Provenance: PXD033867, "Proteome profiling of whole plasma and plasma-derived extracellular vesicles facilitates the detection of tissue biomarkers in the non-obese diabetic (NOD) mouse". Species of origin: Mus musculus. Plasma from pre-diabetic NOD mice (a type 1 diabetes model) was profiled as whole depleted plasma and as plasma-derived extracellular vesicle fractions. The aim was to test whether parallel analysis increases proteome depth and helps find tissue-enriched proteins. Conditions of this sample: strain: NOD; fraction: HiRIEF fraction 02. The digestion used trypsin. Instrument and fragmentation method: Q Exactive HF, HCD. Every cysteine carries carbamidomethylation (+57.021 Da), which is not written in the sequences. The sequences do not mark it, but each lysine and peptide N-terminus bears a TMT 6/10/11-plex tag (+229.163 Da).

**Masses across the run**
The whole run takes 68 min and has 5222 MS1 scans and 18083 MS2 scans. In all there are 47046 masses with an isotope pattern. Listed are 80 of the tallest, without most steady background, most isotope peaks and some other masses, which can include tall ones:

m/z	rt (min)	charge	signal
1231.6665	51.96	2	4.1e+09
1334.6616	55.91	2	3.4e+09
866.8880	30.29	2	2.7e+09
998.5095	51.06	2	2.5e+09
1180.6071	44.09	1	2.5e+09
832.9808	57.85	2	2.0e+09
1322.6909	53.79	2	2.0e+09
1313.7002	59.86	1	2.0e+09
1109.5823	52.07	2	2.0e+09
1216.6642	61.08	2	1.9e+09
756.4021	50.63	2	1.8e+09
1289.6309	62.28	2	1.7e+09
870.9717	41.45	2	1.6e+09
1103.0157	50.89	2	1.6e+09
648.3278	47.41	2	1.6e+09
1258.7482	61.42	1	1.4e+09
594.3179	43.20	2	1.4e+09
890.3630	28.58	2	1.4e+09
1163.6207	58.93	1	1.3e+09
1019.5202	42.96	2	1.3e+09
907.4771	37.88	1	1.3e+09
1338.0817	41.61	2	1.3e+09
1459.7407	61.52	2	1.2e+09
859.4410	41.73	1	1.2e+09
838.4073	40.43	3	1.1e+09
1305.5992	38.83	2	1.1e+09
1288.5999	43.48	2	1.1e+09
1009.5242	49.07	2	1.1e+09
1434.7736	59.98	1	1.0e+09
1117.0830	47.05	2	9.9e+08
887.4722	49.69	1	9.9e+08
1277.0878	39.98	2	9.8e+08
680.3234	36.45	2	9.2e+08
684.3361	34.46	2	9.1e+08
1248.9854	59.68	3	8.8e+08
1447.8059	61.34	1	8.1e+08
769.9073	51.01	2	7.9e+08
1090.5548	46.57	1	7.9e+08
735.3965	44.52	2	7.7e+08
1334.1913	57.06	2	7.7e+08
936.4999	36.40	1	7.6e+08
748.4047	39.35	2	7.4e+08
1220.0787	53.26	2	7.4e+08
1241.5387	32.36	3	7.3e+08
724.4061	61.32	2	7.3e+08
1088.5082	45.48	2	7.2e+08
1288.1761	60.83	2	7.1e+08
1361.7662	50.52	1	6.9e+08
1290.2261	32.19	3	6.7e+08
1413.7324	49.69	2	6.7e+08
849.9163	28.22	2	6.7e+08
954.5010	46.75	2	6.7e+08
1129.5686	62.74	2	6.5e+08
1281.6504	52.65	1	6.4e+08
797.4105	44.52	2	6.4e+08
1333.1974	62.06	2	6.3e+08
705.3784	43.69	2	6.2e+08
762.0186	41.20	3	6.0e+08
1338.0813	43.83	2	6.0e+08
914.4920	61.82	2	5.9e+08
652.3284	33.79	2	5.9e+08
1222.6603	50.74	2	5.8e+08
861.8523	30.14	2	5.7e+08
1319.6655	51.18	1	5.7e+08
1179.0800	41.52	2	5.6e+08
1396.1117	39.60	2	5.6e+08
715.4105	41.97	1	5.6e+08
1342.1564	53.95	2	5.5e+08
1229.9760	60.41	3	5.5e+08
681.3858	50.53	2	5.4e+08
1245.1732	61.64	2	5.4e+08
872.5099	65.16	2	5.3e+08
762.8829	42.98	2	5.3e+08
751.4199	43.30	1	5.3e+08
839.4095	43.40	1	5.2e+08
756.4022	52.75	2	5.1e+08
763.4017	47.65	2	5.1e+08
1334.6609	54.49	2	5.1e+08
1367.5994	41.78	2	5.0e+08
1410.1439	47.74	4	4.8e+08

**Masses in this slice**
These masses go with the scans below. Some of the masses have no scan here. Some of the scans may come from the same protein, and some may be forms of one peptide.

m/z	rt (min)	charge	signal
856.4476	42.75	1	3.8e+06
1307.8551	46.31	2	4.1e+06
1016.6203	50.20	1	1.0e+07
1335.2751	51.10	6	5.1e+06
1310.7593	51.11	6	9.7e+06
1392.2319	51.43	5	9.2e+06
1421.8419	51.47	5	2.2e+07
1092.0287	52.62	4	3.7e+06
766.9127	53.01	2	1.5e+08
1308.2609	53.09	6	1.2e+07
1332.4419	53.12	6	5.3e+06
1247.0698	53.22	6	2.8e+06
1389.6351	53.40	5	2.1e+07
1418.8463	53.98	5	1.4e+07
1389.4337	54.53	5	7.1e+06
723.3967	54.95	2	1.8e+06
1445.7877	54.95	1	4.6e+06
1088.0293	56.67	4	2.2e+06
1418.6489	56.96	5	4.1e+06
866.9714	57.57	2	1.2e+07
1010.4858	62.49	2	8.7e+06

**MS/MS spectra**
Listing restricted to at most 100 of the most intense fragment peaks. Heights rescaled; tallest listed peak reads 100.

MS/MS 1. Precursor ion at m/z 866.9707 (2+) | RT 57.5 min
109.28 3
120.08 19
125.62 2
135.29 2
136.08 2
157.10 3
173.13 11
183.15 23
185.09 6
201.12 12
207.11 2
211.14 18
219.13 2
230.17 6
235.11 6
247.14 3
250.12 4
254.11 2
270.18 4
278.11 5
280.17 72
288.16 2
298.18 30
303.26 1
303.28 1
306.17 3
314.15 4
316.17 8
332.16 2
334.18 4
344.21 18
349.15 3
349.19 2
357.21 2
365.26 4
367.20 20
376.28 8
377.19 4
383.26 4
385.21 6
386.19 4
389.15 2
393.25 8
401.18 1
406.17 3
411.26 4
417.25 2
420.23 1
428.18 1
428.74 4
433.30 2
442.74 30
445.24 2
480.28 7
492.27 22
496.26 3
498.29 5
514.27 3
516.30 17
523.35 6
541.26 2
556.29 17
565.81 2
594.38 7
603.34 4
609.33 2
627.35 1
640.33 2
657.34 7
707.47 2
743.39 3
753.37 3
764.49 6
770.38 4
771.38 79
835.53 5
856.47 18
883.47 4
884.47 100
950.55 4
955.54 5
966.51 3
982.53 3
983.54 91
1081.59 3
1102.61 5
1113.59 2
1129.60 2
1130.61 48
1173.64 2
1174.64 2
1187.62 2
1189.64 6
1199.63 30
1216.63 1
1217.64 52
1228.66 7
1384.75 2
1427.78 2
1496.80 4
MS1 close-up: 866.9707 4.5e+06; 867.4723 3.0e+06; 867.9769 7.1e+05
Top hit: NPDTNIVFSPLSIS (near certain, 99%)
From: Serine protease inhibitor A3K (Serpina3k, P07759) (or a close relative)
Fragment matches:
b6	884.47
b7	983.54
b5	771.38
int(SPL-H2O)	280.17
b9	1217.64
b8	1130.61
b9-H2O	1199.63
int(SPL)	298.18
int(PL-CO)	183.15
F immonium	120.08
a6	856.47
int(PL)	211.14
b1	344.21
y5	516.30
b3	556.29
y2-H2O	201.12
int(VFS-H2O)	316.17
b4	657.34
a9	1189.64
int(SP)	185.09
intact tag	230.17
int(SPLS)	385.21
int(FS)	235.11
a8	1102.61
y5-H2O	498.29
a7	955.54
int(PLSI)	411.26
b12-H2O	1496.80
y6	603.34
int(FSP-H2O)	314.15
int(VFS)	334.18
y3	306.17
int(VF)	247.14
b5-H2O	753.37
int(SP-CO)	157.10
b7-NH3	966.51
a5	743.39
int(FSP)	332.16
y3-H2O	288.16
int(FS-CO)	207.11
y2	219.13
int(FSPL)	445.24
int(PDTNI)	541.26
b8-NH3	1113.59
b11	1427.78
int(PDTNIV)	640.33
int(PDTN)	428.18

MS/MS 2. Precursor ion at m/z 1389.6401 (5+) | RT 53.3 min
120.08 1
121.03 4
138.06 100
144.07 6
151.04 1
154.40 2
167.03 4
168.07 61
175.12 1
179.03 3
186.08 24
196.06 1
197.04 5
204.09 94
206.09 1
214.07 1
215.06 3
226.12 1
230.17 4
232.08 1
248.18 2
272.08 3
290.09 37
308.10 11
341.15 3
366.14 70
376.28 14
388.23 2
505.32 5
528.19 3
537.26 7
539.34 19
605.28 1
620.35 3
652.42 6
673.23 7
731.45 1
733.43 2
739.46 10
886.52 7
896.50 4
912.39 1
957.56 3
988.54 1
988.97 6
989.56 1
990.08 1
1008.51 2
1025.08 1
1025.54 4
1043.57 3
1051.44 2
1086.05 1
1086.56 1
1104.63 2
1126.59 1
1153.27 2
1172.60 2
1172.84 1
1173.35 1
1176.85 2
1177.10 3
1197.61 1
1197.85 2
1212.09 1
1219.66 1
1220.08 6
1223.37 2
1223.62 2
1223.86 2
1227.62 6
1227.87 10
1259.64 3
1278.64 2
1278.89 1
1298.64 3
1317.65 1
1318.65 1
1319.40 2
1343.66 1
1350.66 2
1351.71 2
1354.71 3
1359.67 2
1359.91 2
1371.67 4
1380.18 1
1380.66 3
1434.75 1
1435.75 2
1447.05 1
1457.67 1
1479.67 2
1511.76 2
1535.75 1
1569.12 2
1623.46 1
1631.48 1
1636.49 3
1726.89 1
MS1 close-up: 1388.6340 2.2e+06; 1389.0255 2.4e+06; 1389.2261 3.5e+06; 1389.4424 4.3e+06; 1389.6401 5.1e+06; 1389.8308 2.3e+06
Top hit: no peptide assigned

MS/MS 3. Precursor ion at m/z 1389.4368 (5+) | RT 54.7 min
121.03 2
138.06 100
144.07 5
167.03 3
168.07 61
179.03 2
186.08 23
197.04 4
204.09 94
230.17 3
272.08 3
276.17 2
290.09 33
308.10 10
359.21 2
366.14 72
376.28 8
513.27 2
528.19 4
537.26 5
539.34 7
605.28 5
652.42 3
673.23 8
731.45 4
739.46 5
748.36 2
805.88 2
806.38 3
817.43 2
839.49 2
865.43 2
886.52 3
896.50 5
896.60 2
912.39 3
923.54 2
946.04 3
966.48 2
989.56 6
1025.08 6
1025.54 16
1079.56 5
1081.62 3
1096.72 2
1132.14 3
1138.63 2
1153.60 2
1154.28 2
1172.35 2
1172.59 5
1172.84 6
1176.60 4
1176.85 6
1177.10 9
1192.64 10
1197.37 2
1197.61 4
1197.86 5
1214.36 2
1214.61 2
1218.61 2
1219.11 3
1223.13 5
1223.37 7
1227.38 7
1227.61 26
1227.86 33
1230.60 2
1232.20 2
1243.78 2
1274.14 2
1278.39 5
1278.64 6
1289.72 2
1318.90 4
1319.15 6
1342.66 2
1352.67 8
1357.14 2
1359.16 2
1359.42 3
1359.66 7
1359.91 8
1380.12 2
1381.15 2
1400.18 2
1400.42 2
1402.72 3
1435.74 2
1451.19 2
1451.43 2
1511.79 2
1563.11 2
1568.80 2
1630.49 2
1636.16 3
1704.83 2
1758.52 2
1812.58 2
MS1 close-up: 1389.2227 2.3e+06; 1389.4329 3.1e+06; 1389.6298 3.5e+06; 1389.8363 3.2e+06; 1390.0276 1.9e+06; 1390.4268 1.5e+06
Top hit: EMDIVFHEHQDNGTQDDSLTLASVNTDFAFSLYKK with an N-glycan of about 2239 Da, composition not settled, taking the precursor as the M+1 isotope peak (very likely, 90%)
From: Serine protease inhibitor A3K (Serpina3k, P07759)
Fragment matches:
HexNAc fragment	138.06
HexNAc	204.09
HexHexNAc	366.14
HexNAc-2H2O	168.07
HexNAc-H2O	186.08
Y0 4+ 2nd isotope	1177.10
y1	376.28
Y4 4+ 3rd isotope	1359.91
Y4 4+ 2nd isotope	1359.66
y13 2+	989.56
y14 2+	1025.08
Y0 4+ isotope	1176.85
y11 2+	896.50
HexNAc fragment	144.07
b3	605.28
y8 2+	731.45
Hex2HexNAc	528.19
Y0 4+	1176.60
Y1 3+	1636.16
Y4 4+ isotope	1359.42
y16 2+	1132.14
y12 2+	946.04
intact tag	230.17
b11 2+ isotope	806.38
y15 2+	1081.62
b11 2+	805.88
y18 2+	1232.20
y10 2+	839.49
y5	1096.72
y3	896.60
b8	1230.60
b5	817.43
y19 2+	1289.72
Y4 4+	1359.16
y6	1243.78
b10 2+	748.36
b1	359.21

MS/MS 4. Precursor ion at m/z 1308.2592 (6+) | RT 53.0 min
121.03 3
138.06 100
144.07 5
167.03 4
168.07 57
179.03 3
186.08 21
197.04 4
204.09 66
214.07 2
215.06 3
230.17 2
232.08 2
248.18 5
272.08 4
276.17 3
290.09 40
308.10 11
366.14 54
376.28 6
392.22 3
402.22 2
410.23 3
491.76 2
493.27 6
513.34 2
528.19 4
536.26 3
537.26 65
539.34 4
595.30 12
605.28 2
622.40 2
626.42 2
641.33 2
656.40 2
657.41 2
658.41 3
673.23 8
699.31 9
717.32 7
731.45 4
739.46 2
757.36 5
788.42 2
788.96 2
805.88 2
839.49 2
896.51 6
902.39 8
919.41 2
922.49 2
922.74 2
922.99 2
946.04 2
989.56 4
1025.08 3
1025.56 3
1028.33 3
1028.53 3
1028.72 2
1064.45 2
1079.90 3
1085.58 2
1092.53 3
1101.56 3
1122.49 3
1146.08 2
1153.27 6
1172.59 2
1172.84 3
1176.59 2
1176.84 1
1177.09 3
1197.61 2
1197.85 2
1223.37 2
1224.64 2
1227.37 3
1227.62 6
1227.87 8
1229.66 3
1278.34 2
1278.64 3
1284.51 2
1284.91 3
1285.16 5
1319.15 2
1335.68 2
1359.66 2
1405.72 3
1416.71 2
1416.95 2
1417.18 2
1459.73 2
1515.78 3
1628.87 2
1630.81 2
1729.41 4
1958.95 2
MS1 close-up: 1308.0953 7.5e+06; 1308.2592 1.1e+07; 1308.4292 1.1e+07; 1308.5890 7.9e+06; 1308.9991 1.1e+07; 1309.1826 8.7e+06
Top hit: EMDIVFHEHQDNGTQDDSLTLASVNTDFAFSLYKK carrying about 3139 Da of N-glycan of unsettled composition, taking the precursor as the M+2 isotope peak (very likely, 90%)
From: Serine protease inhibitor A3K (Serpina3k, P07759)
Fragment matches:
HexNAc fragment	138.06
HexNAc	204.09
HexNAc-2H2O	168.07
HexHexNAc	366.14
HexNAc-H2O	186.08
Y1 4+ 2nd isotope	1227.87
y11 2+	896.51
Y1 4+ isotope	1227.62
y1	376.28
HexNAc fragment	144.07
y13 2+	989.56
y8 2+	731.45
Hex2HexNAc	528.19
b7	1101.56
y14 2+	1025.08
Y0 4+ 2nd isotope	1177.09
Y1 4+	1227.37
intact tag	230.17
y9 2+	788.96
y6 2+	622.40
b11 2+	805.88
y12 2+	946.04
y10 2+	839.49
b3	605.28
Y0 4+	1176.59
Y0 4+ isotope	1176.84

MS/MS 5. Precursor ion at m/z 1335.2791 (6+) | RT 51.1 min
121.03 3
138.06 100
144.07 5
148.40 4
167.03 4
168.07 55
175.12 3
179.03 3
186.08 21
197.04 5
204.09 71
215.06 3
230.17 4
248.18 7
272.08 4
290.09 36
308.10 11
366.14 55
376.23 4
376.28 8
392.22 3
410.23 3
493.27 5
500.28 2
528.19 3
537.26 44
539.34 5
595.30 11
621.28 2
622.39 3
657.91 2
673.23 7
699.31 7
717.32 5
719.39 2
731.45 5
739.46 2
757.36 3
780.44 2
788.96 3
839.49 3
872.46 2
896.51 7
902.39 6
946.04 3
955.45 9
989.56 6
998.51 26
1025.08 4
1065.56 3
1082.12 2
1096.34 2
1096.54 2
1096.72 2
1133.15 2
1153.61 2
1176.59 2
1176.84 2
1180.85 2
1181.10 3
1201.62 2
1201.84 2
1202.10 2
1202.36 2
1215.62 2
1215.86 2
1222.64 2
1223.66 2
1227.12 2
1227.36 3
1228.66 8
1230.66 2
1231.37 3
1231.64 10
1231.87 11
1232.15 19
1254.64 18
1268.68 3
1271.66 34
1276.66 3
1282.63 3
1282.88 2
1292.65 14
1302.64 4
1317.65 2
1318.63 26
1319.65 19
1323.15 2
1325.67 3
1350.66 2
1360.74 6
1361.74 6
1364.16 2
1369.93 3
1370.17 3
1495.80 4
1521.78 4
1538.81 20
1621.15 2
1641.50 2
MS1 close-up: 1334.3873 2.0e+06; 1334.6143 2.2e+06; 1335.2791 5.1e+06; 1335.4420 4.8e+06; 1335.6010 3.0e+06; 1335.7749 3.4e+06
Top hit: no peptide assigned

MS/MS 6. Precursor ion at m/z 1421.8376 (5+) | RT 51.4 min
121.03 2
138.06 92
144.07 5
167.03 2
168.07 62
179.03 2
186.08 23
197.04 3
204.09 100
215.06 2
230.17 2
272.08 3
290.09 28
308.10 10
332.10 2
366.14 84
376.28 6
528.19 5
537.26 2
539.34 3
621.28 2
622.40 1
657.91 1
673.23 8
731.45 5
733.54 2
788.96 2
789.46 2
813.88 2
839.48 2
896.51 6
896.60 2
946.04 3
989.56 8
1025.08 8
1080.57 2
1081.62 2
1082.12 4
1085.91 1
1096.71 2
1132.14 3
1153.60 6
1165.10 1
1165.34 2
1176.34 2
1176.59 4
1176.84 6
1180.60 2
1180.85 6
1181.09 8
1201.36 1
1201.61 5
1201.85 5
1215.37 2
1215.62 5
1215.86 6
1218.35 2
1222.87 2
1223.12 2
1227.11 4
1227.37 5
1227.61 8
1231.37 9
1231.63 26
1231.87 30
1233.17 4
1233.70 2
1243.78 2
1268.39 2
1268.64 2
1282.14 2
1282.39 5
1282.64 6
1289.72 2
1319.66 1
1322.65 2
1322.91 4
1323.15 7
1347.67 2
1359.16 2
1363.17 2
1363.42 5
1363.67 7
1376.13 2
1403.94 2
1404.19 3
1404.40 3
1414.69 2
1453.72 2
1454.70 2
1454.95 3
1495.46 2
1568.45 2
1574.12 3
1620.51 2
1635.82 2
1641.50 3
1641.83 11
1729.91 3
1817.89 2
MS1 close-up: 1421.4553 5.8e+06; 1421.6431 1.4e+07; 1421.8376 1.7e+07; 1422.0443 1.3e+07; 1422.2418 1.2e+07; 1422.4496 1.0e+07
Top hit: EM[Oxidation]DIVFHEHQDNGTQDDSLTLASVNTDFAFSLYKK with an N-glycan of about 2385 Da, composition not settled, taking the precursor as the M+1 isotope peak (very likely, 90%)
From: Serine protease inhibitor A3K (Serpina3k, P07759)
Fragment matches:
HexNAc	204.09
HexNAc fragment	138.06
HexHexNAc	366.14
HexNAc-2H2O	168.07
Y1 4+ 2nd isotope	1231.87
Y1 4+ isotope	1231.63
HexNAc-H2O	186.08
Y1 3+ isotope	1641.83
Y1 4+	1231.37
y13 2+	989.56
Y0 4+ 2nd isotope	1181.09
y14 2+	1025.08
Y3 4+ 2nd isotope	1323.15
y11 2+	896.51
Y2 4+ 2nd isotope	1282.64
Y0 4+ isotope	1180.85
y1	376.28
Y2 4+ isotope	1282.39
y8 2+	731.45
Hex2HexNAc	528.19
HexNAc fragment	144.07
y28 3+	1201.61
Y3 4+ isotope	1322.91
y15 2+ isotope	1082.12
y16 2+	1132.14
Y1 3+	1641.50
y12 2+	946.04
b11 2+	813.88
b3	621.28
y5	1096.71
Y3 4+	1322.65
y15 2+	1081.62
y19 2+	1289.72
Y0 4+	1180.60
y3	896.60
y9 2+ isotope	789.46
intact tag	230.17
Y2 4+	1282.14
y2	733.54
y10 2+	839.48
y6	1243.78
y9 2+	788.96
y6 2+	622.40
y7 2+	657.91
b9-CH4SO	1319.66

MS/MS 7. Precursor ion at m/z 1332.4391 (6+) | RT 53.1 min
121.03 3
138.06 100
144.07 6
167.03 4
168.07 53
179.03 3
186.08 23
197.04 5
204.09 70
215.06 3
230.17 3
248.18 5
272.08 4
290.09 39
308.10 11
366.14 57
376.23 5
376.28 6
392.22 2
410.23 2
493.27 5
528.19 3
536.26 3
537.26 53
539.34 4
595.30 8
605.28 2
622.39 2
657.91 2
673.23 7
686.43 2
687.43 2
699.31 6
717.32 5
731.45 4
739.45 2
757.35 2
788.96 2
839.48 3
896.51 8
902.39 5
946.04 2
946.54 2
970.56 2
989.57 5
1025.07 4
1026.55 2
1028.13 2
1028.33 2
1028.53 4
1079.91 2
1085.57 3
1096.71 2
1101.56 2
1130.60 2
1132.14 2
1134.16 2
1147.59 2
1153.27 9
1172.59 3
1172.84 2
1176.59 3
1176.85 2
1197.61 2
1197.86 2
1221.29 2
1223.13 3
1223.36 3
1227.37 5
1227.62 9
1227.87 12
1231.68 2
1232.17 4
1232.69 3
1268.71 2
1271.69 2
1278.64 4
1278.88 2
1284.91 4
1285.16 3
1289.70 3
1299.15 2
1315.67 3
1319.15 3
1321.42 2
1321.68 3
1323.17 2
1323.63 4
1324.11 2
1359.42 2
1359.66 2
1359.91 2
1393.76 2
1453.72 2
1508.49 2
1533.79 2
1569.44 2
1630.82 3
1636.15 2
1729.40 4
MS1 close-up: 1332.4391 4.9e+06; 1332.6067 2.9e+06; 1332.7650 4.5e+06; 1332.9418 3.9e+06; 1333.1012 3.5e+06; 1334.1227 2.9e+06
Top hit: EMDIVFHEHQDNGTQDDSLTLASVNTDFAFSLYKK, glycosylated (about 3285 Da of glycan, composition uncertain), taking the precursor as the M+1 isotope peak (very likely, 90%)
From: Serine protease inhibitor A3K (Serpina3k, P07759)
Fragment matches:
HexNAc fragment	138.06
HexNAc	204.09
HexHexNAc	366.14
HexNAc-2H2O	168.07
HexNAc-H2O	186.08
Y1 4+ 2nd isotope	1227.87
Y1 4+ isotope	1227.62
y11 2+	896.51
HexNAc fragment	144.07
y1	376.28
y13 2+	989.57
Y1 4+	1227.37
y14 2+	1025.07
y8 2+	731.45
Hex2HexNAc	528.19
y19 2+	1289.70
Y0 4+	1176.59
intact tag	230.17
y10 2+	839.48
b3	605.28
Y0 4+ isotope	1176.85
y6 2+	622.39
Y1 3+	1636.15
y7 2+	657.91
y12 2+ isotope	946.54
y9 2+	788.96
b7	1101.56
y16 2+	1132.14
y5	1096.71
y12 2+	946.04

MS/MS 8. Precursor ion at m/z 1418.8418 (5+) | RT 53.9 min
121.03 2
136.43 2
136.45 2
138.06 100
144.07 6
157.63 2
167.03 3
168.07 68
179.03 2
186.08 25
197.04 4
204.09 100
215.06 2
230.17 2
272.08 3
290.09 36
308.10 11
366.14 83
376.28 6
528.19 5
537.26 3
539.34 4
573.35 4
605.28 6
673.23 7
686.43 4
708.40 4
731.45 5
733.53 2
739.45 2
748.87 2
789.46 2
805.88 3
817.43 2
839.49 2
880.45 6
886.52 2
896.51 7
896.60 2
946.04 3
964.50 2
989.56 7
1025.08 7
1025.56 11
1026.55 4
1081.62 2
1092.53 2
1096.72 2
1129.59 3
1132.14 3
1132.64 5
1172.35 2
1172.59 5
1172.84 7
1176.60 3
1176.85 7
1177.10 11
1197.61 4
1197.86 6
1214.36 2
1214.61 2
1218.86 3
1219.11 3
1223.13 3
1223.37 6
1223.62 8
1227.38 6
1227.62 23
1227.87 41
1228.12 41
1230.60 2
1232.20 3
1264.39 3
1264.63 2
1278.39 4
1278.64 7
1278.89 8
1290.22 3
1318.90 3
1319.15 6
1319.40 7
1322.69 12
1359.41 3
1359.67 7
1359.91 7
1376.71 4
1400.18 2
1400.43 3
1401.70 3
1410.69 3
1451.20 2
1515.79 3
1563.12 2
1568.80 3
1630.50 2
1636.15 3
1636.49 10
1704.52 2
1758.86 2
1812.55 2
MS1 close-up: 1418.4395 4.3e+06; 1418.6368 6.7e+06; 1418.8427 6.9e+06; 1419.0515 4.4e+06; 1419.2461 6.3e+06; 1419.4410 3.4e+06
Top hit: EMDIVFHEHQDNGTQDDSLTLASVNTDFAFSLYKK carrying about 2385 Da of N-glycan of unsettled composition, taking the precursor as the M+2 isotope peak (very likely, 90%)
From: Serine protease inhibitor A3K (Serpina3k, P07759)
Fragment matches:
HexNAc fragment	138.06
HexNAc	204.09
HexHexNAc	366.14
HexNAc-2H2O	168.07
HexNAc-H2O	186.08
Y0 4+ 2nd isotope	1177.10
Y1 3+ isotope	1636.49
Y0 4+ isotope	1176.85
y14 2+	1025.08
y13 2+	989.56
y11 2+	896.51
HexNAc fragment	144.07
y1	376.28
b3	605.28
y16 2+ isotope	1132.64
Hex2HexNAc	528.19
y8 2+	731.45
b11 2+	805.88
y16 2+	1132.14
Y0 4+	1176.60
Y1 3+	1636.15
y12 2+	946.04
y18 2+	1232.20
y15 2+	1081.62
intact tag	230.17
y5	1096.72
y10 2+	839.49
b5	817.43
y3	896.60
b8	1230.60
b6	964.50
y2	733.53

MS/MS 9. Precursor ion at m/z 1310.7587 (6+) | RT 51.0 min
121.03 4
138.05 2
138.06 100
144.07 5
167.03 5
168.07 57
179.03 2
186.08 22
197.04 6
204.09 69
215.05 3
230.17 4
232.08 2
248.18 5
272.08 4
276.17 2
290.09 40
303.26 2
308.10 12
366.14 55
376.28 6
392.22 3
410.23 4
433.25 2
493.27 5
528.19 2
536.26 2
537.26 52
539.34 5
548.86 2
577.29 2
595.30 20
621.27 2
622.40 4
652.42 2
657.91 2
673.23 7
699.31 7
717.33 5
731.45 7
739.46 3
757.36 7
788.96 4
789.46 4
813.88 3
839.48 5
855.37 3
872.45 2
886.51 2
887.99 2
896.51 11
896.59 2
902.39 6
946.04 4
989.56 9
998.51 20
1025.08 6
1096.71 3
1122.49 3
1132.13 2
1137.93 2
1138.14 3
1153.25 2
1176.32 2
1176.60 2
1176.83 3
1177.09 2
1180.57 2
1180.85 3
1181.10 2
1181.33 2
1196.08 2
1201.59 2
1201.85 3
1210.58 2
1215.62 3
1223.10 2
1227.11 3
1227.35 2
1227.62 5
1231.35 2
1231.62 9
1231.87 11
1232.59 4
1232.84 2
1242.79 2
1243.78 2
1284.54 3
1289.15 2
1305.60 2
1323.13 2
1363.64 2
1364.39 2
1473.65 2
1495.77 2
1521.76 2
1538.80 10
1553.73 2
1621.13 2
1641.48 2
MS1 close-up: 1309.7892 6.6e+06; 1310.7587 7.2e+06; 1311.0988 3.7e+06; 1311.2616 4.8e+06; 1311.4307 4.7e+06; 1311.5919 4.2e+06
Top hit: unassigned

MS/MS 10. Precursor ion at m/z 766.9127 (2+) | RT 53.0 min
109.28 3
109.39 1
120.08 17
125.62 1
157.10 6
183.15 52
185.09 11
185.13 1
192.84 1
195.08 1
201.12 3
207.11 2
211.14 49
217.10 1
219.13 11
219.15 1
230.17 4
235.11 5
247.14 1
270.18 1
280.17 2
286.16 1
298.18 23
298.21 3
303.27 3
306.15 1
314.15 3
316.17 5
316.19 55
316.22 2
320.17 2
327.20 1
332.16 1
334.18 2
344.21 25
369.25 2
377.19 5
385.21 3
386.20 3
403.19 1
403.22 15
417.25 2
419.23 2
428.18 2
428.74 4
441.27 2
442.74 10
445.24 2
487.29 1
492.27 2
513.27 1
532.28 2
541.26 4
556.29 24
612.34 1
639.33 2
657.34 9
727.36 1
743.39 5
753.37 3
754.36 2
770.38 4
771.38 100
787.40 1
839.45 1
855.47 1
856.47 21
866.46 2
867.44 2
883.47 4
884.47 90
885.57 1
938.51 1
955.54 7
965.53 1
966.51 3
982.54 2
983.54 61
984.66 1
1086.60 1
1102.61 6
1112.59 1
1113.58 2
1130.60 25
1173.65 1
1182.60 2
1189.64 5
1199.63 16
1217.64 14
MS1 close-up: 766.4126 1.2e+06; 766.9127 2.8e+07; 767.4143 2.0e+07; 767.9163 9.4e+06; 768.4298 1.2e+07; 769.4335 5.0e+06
Compared with scan 1, the neutral mass is about 200.12 Da lighter. Recurring here: that scan's b3, b4, b5, b6, b7, b8, b9 and y2. Shifted by that mass: that scan's y5 to 316.19 (y3 here), y6 to 403.22 (y4 here).
Top hit: NPDTNIVFSPLS (near certain, 99%)
From: Serine protease inhibitor A3K (Serpina3k, P07759) (or a close relative)
Fragment matches:
b5	771.38
b6	884.47
b7	983.54
y3	316.19
int(PL-CO)	183.15
int(PL)	211.14
b1	344.21
b8	1130.60
b3	556.29
y3-H2O	298.18
a6	856.47
F immonium	120.08
b9-H2O	1199.63
y4	403.22
b9	1217.64
y2	219.13
int(SP)	185.09
b4	657.34
a7	955.54
a8	1102.61
int(SP-CO)	157.10
a9	1189.64
a5	743.39
int(VFS-H2O)	316.17
int(FS)	235.11
intact tag	230.17
int(PDTNI)	541.26
b5-H2O	753.37
b7-NH3	966.51
y2-H2O	201.12
y4-H2O	385.21
int(FSP-H2O)	314.15
b2	441.27
b6-NH3	867.44
b4-H2O	639.33
a1	316.22
int(PDTN)	428.18
y5-H2O	532.28
b6-H2O	866.46
int(FS-CO)	207.11
int(VFS)	334.18
int(FSPL)	445.24
b5-NH3	754.36
b8-NH3	1113.58
int(VF)	247.14
int(FS-H2O)	217.10
int(VF-CO)	219.15
int(FSP)	332.16
b7-H2O	965.53
b8-H2O	1112.59
int(NIV)	327.20

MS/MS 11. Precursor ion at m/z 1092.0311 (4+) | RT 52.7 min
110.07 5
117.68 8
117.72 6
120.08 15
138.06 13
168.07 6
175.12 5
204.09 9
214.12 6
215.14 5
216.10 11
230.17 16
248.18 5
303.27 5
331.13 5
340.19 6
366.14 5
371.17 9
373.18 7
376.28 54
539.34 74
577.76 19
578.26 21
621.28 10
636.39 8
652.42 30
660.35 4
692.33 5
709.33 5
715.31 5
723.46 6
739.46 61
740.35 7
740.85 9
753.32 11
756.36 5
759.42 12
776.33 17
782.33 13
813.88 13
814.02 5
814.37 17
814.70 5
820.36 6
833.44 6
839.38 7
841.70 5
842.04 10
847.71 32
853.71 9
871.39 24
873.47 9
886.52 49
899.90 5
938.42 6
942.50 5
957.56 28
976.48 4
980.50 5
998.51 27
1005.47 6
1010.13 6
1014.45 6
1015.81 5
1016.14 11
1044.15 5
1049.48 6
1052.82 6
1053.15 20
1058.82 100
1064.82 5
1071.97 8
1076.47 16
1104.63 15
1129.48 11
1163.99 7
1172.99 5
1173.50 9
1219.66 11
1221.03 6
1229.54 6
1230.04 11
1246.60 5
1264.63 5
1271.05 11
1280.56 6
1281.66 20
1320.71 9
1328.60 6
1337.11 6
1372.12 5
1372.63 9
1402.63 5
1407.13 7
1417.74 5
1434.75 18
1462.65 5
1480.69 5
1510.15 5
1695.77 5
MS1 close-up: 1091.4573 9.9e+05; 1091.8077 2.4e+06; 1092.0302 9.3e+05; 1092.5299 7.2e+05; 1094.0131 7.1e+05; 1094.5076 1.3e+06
Top hit: EM[Oxidation]DIVFHEHQDN[Deamidated]GTQDDSLTLASVNTDFAFSLYK with an M+2 precursor (very likely, 90%)
From: Serine protease inhibitor A3K (Serpina3k, P07759)
Fragment matches:
y2	539.34
y4	739.46
y1	376.28
y5	886.52
y3	652.42
y6	957.56
b12 2+	871.39
y10	1434.75
b11 2+ isotope	814.37
intact tag	230.17
y7	1104.63
F immonium	120.08
b11 2+	813.88
b18 3+	782.33
y8	1219.66
b17 2+	1129.48
b20-H2O 2+	1271.05
b17 3+	753.32
int(NT)	216.10
b19 2+ isotope	1230.04
b3	621.28
b20 3+	853.71
b22 2+ isotope	1372.63
y9	1320.71
b18 2+ isotope	1173.50
b16 2+	1071.97
b23-NH3 2+	1407.13
b18-H2O 2+	1163.99
b19 2+	1229.54
int(VN)	214.12
b5	833.44
b19-NH3 2+	1221.03
b15 2+	1014.45
b6	980.50
b18 2+	1172.99
b8	1246.60
int(LT)	215.14
b9 2+	692.33
int(NTD)	331.13
H immonium	110.07
b22 2+	1372.12
b10 2+	756.36
b13 2+	899.90

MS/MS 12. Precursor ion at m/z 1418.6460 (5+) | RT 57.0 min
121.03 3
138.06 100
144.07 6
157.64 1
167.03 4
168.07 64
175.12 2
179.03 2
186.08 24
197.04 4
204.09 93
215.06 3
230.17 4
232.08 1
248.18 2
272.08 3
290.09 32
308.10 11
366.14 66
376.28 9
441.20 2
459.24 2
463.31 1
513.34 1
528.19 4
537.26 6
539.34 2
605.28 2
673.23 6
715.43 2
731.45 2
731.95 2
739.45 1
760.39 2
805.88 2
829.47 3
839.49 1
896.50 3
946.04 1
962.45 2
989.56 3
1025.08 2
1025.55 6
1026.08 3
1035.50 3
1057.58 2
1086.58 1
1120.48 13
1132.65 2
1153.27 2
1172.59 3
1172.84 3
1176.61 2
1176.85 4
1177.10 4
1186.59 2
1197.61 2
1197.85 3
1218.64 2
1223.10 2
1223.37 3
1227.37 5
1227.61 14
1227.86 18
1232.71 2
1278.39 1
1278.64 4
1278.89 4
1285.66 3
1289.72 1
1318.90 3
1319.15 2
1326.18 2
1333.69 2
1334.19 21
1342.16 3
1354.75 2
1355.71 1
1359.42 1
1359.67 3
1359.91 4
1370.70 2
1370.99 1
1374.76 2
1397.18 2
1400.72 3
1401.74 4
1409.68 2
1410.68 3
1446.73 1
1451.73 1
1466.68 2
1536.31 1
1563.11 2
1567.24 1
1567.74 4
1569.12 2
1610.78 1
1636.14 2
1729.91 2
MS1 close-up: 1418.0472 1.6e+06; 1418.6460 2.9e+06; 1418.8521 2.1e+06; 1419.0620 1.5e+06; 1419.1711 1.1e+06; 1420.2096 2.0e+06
Top hit: EMDIVFHEHQDNGTQDDSLTLASVNTDFAFSLYKK with an N-glycan of about 2385 Da, composition not settled, taking the precursor as the M+1 isotope peak (very likely, 90%)
From: Serine protease inhibitor A3K (Serpina3k, P07759)
Fragment matches:
HexNAc fragment	138.06
HexNAc	204.09
HexHexNAc	366.14
HexNAc-2H2O	168.07
HexNAc-H2O	186.08
y1	376.28
HexNAc fragment	144.07
Y1 4+	1227.37
intact tag	230.17
Y0 4+ 2nd isotope	1177.10
Hex2HexNAc	528.19
Y0 4+ isotope	1176.85
y11 2+	896.50
y13 2+	989.56
y14 2+	1025.08
b3	605.28
Y1 3+	1636.14
y8 2+ isotope	731.95
b11 2+	805.88
y8 2+	731.45
Y0 4+	1176.61
y10 2+	839.49
y12 2+	946.04
y19 2+	1289.72

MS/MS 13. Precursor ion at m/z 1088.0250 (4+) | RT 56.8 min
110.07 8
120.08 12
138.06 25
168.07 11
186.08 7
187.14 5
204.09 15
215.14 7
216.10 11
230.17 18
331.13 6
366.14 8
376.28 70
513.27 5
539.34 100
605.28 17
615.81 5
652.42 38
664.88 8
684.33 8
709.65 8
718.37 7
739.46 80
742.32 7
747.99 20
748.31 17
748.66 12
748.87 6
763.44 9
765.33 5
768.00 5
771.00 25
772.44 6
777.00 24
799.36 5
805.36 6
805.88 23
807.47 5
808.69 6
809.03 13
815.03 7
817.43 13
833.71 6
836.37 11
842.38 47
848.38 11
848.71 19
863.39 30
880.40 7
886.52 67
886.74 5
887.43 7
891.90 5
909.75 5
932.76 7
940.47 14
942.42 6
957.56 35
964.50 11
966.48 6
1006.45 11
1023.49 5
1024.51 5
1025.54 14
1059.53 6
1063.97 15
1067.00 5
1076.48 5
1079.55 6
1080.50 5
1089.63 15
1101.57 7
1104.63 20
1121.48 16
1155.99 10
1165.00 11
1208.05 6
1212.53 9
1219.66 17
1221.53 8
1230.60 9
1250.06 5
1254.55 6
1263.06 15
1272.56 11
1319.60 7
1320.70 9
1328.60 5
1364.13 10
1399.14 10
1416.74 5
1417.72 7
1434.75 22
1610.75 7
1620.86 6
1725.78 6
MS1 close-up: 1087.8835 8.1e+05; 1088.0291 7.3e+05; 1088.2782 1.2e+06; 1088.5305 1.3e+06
Top hit: EMDIVFHEHQDN[Deamidated]GTQDDSLTLASVNTDFAFSLYK with an M+2 precursor (very likely, 90%)
From: Serine protease inhibitor A3K (Serpina3k, P07759)
Fragment matches:
y2	539.34
y4	739.46
y1	376.28
y5	886.52
y3	652.42
y6	957.56
b12 2+	863.39
b18 3+	777.00
b11 2+	805.88
y10	1434.75
b17 3+	747.99
y7	1104.63
b20 3+ isotope	848.71
intact tag	230.17
b3	605.28
y8	1219.66
b17 2+	1121.48
b20-H2O 2+	1263.06
b16 2+	1063.97
b5	817.43
F immonium	120.08
int(NT)	216.10
b18 2+	1165.00
b6	964.50
b15 2+	1006.45
b20 3+	848.38
b23-NH3 2+	1399.14
b18-H2O 2+	1155.99
b22 2+	1364.13
y9	1320.70
b8	1230.60
b19-H2O 2+	1212.53
b19 2+	1221.53
b16 3+	709.65
b9 2+	684.33
H immonium	110.07
int(LT)	215.14
b21-H2O 2+	1319.60
b4	718.37
b11	1610.75
y10-NH3	1417.72
b7	1101.57
b12	1725.78
b14 2+	942.42
y12	1620.86
int(NTD)	331.13
b13 2+	891.90
b21 2+	1328.60
b22 3+	909.75
y10-H2O	1416.74
int(LT-CO)	187.14
b8 2+	615.81

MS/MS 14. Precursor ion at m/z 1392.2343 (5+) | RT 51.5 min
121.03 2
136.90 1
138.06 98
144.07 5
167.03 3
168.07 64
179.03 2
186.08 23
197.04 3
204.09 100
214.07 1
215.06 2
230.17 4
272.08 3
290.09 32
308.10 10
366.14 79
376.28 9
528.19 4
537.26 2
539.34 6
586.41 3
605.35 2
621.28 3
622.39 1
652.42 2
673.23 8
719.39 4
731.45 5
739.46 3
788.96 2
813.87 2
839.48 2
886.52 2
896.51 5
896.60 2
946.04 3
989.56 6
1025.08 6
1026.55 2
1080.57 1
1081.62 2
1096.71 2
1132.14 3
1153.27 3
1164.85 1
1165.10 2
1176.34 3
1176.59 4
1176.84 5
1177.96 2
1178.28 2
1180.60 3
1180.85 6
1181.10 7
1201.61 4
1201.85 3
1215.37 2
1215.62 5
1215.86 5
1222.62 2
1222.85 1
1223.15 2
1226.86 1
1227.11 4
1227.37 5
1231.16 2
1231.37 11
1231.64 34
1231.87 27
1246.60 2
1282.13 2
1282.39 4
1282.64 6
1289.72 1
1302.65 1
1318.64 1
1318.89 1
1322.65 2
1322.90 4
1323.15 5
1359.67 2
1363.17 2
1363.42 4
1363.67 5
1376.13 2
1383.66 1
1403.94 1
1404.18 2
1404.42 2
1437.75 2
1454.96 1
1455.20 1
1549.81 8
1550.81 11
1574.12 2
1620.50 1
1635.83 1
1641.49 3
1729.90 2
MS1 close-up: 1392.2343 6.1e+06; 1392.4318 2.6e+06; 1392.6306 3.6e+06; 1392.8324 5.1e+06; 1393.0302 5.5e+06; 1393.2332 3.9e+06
Top hit: EM[Oxidation]DIVFHEHQDN[Glycan:HexNAc4Hex5NeuGc2]GTQDDSLTLASVNTDFAFSLYKK with an M+1 precursor (very likely, 90%)
From: Serine protease inhibitor A3K (Serpina3k, P07759)
Fragment matches:
HexNAc	204.09
HexNAc fragment	138.06
HexHexNAc	366.14
HexNAc-2H2O	168.07
NeuGc-H2O	290.09
HexNAc-H2O	186.08
Y1 4+	1231.37
NeuGc	308.10
y1	376.28
Y0 4+ 2nd isotope	1181.10
Y2 4+ 2nd isotope	1282.64
y14 2+	1025.08
Y0 4+ isotope	1180.85
y13 2+	989.56
y11 2+	896.51
HexNAc fragment	144.07
Y3 4+ 2nd isotope	1323.15
Y4 4+ 2nd isotope	1363.67
y8 2+	731.45
Hex2HexNAc	528.19
Y3 4+ isotope	1322.90
Y4 4+ isotope	1363.42
Y2 4+ isotope	1282.39
intact tag	230.17
y28 3+	1201.61
Y1 3+	1641.49
y12 2+	946.04
y16 2+	1132.14
Y0 4+	1180.60
b3	621.28
b11 2+	813.87
y15 2+	1081.62
Y2 4+	1282.13
Y3 4+	1322.65
y10 2+	839.48
Y4 4+	1363.17
y5	1096.71
y3	896.60
b8	1246.60
y9 2+	788.96
b9	1383.66
y6 2+	622.39
y19 2+	1289.72

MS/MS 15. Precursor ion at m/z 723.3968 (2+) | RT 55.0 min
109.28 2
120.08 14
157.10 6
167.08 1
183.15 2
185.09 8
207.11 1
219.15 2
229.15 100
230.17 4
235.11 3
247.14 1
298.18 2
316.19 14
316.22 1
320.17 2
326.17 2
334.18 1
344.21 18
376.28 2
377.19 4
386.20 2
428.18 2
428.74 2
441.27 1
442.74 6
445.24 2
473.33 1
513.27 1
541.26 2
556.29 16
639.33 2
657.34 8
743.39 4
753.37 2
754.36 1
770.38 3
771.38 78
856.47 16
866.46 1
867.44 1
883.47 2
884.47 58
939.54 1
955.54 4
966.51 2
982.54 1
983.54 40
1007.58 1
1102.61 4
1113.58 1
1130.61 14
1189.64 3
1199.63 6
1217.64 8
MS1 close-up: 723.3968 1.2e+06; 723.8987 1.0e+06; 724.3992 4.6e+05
Against scan 10, this peptide measures about 87.03 Da lighter. Recurring here: scan 10's b2, b3, b4, b5, b6, b7, b8 and b9. Shifted by that mass: that scan's y3 to 229.15 (y2 here), y4 to 316.19 (y3 here).
Top hit: NPDTNIVFSPL (near certain, 99%)
From: Serine protease inhibitor A3K (Serpina3k, P07759) (or a close relative)
Fragment matches:
y2	229.15
b5	771.38
b6	884.47
b7	983.54
b1	344.21
b3	556.29
a6	856.47
y3	316.19
b8	1130.61
F immonium	120.08
int(SP)	185.09
b4	657.34
b9	1217.64
b9-H2O	1199.63
int(SP-CO)	157.10
intact tag	230.17
a7	955.54
a8	1102.61
a5	743.39
a9	1189.64
int(FS)	235.11
int(PDTNI)	541.26
b7-NH3	966.51
b5-H2O	753.37
y4-H2O	445.24
b4-H2O	639.33
int(VF-CO)	219.15
int(PDTN)	428.18
y3-H2O	298.18
int(VFS)	334.18
b5-NH3	754.36
int(FS-CO)	207.11
b6-NH3	867.44
int(VF)	247.14
a1	316.22
b8-NH3	1113.58
b6-H2O	866.46
b2	441.27
int(SP-H2O)	167.08

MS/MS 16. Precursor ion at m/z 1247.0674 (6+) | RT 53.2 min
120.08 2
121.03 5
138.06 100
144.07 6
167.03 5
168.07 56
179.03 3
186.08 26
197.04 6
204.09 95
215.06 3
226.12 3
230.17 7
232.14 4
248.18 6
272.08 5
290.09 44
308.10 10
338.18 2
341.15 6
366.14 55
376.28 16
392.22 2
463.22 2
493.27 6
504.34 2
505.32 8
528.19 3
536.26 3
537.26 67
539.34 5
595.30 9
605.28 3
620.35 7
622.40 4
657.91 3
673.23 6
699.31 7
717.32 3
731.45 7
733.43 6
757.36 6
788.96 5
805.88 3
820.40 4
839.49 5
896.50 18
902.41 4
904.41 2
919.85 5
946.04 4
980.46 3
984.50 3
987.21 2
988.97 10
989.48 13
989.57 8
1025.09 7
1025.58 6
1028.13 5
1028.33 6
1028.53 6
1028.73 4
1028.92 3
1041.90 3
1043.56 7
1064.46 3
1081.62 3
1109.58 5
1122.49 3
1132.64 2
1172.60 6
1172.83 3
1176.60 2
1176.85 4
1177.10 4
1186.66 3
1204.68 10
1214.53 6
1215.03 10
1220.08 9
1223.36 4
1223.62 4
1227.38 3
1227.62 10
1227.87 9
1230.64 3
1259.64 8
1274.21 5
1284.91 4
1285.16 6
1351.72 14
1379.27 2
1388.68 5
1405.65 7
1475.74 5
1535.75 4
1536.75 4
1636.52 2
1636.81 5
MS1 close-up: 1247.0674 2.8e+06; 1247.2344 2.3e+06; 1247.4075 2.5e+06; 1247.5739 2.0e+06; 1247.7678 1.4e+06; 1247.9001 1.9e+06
Top hit: EMDIVFHEHQDNGTQDDSLTLASVNTDFAFSLYKK carrying about 2774 Da of N-glycan of unsettled composition (very likely, 90%)
From: Serine protease inhibitor A3K (Serpina3k, P07759)
Fragment matches:
HexNAc fragment	138.06
HexNAc	204.09
HexNAc-2H2O	168.07
HexHexNAc	366.14
HexNAc-H2O	186.08
y11 2+	896.50
y1	376.28
Y1 4+ isotope	1227.62
Y1 4+ 2nd isotope	1227.87
y13 2+	989.57
intact tag	230.17
y8 2+	731.45
HexNAc fragment	144.07
y10 2+	839.49
y9 2+	788.96
y6 2+	622.40
y12 2+	946.04
Y0 4+ 2nd isotope	1177.10
Y0 4+ isotope	1176.85
Hex2HexNAc	528.19
Y1 4+	1227.38
b3	605.28
y7 2+	657.91
b11 2+	805.88
y15 2+	1081.62
Y0 4+	1176.60
F immonium	120.08

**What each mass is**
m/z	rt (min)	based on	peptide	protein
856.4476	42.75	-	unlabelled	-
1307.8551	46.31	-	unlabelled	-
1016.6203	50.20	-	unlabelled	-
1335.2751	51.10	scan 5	unlabelled	-
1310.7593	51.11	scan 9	unlabelled	-
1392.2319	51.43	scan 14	EM[Oxidation]DIVFHEHQDN[Glycan:HexNAc4Hex5NeuGc2]GTQDDSLTLASVNTDFAFSLYKK with an M+1 precursor	Serpina3k
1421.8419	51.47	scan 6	EM[Oxidation]DIVFHEHQDNGTQDDSLTLASVNTDFAFSLYKK with an N-glycan of about 2385 Da, composition not settled, taking the precursor as the M+1 isotope peak	Serpina3k
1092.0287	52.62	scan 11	EM[Oxidation]DIVFHEHQDN[Deamidated]GTQDDSLTLASVNTDFAFSLYK with an M+2 precursor	Serpina3k
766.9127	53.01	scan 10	NPDTNIVFSPLS	Serpina3k (or a close relative)
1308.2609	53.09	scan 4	EMDIVFHEHQDNGTQDDSLTLASVNTDFAFSLYKK, glycosylated (about 3139 Da of glycan, composition uncertain), taking the precursor as the M+2 isotope peak	Serpina3k
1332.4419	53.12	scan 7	EMDIVFHEHQDNGTQDDSLTLASVNTDFAFSLYKK, glycosylated (about 3285 Da of glycan, composition uncertain), taking the precursor as the M+1 isotope peak	Serpina3k
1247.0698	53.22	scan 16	EMDIVFHEHQDNGTQDDSLTLASVNTDFAFSLYKK, glycosylated (about 2774 Da of glycan, composition uncertain)	Serpina3k
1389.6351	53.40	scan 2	unlabelled	-
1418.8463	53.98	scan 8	EMDIVFHEHQDNGTQDDSLTLASVNTDFAFSLYKK with an N-glycan of about 2385 Da, composition not settled, taking the precursor as the M+2 isotope peak	Serpina3k
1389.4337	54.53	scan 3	EMDIVFHEHQDNGTQDDSLTLASVNTDFAFSLYKK, glycosylated (about 2239 Da of glycan, composition uncertain), taking the precursor as the M+1 isotope peak	Serpina3k
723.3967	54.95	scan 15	NPDTNIVFSPL	Serpina3k (or a close relative)
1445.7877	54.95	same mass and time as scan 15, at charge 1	NPDTNIVFSPL	Serpina3k (or a close relative)
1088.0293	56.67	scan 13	EMDIVFHEHQDN[Deamidated]GTQDDSLTLASVNTDFAFSLYK with an M+2 precursor	Serpina3k
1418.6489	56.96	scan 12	EMDIVFHEHQDNGTQDDSLTLASVNTDFAFSLYKK, glycosylated (about 2385 Da of glycan, composition uncertain), taking the precursor as the M+1 isotope peak	Serpina3k
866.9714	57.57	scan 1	NPDTNIVFSPLSIS	Serpina3k (or a close relative)
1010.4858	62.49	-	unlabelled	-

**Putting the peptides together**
- Scans 1, 3, 4, 6, 7, 8, 10, 11, 12, 13, 14, 15 and 16: 5 peptides of Serine protease inhibitor A3K (Serpina3k, P07759). These scans cover residues 28-62 and 67-80 of its 418 residues. 3 of the peptides could also come from a close relative.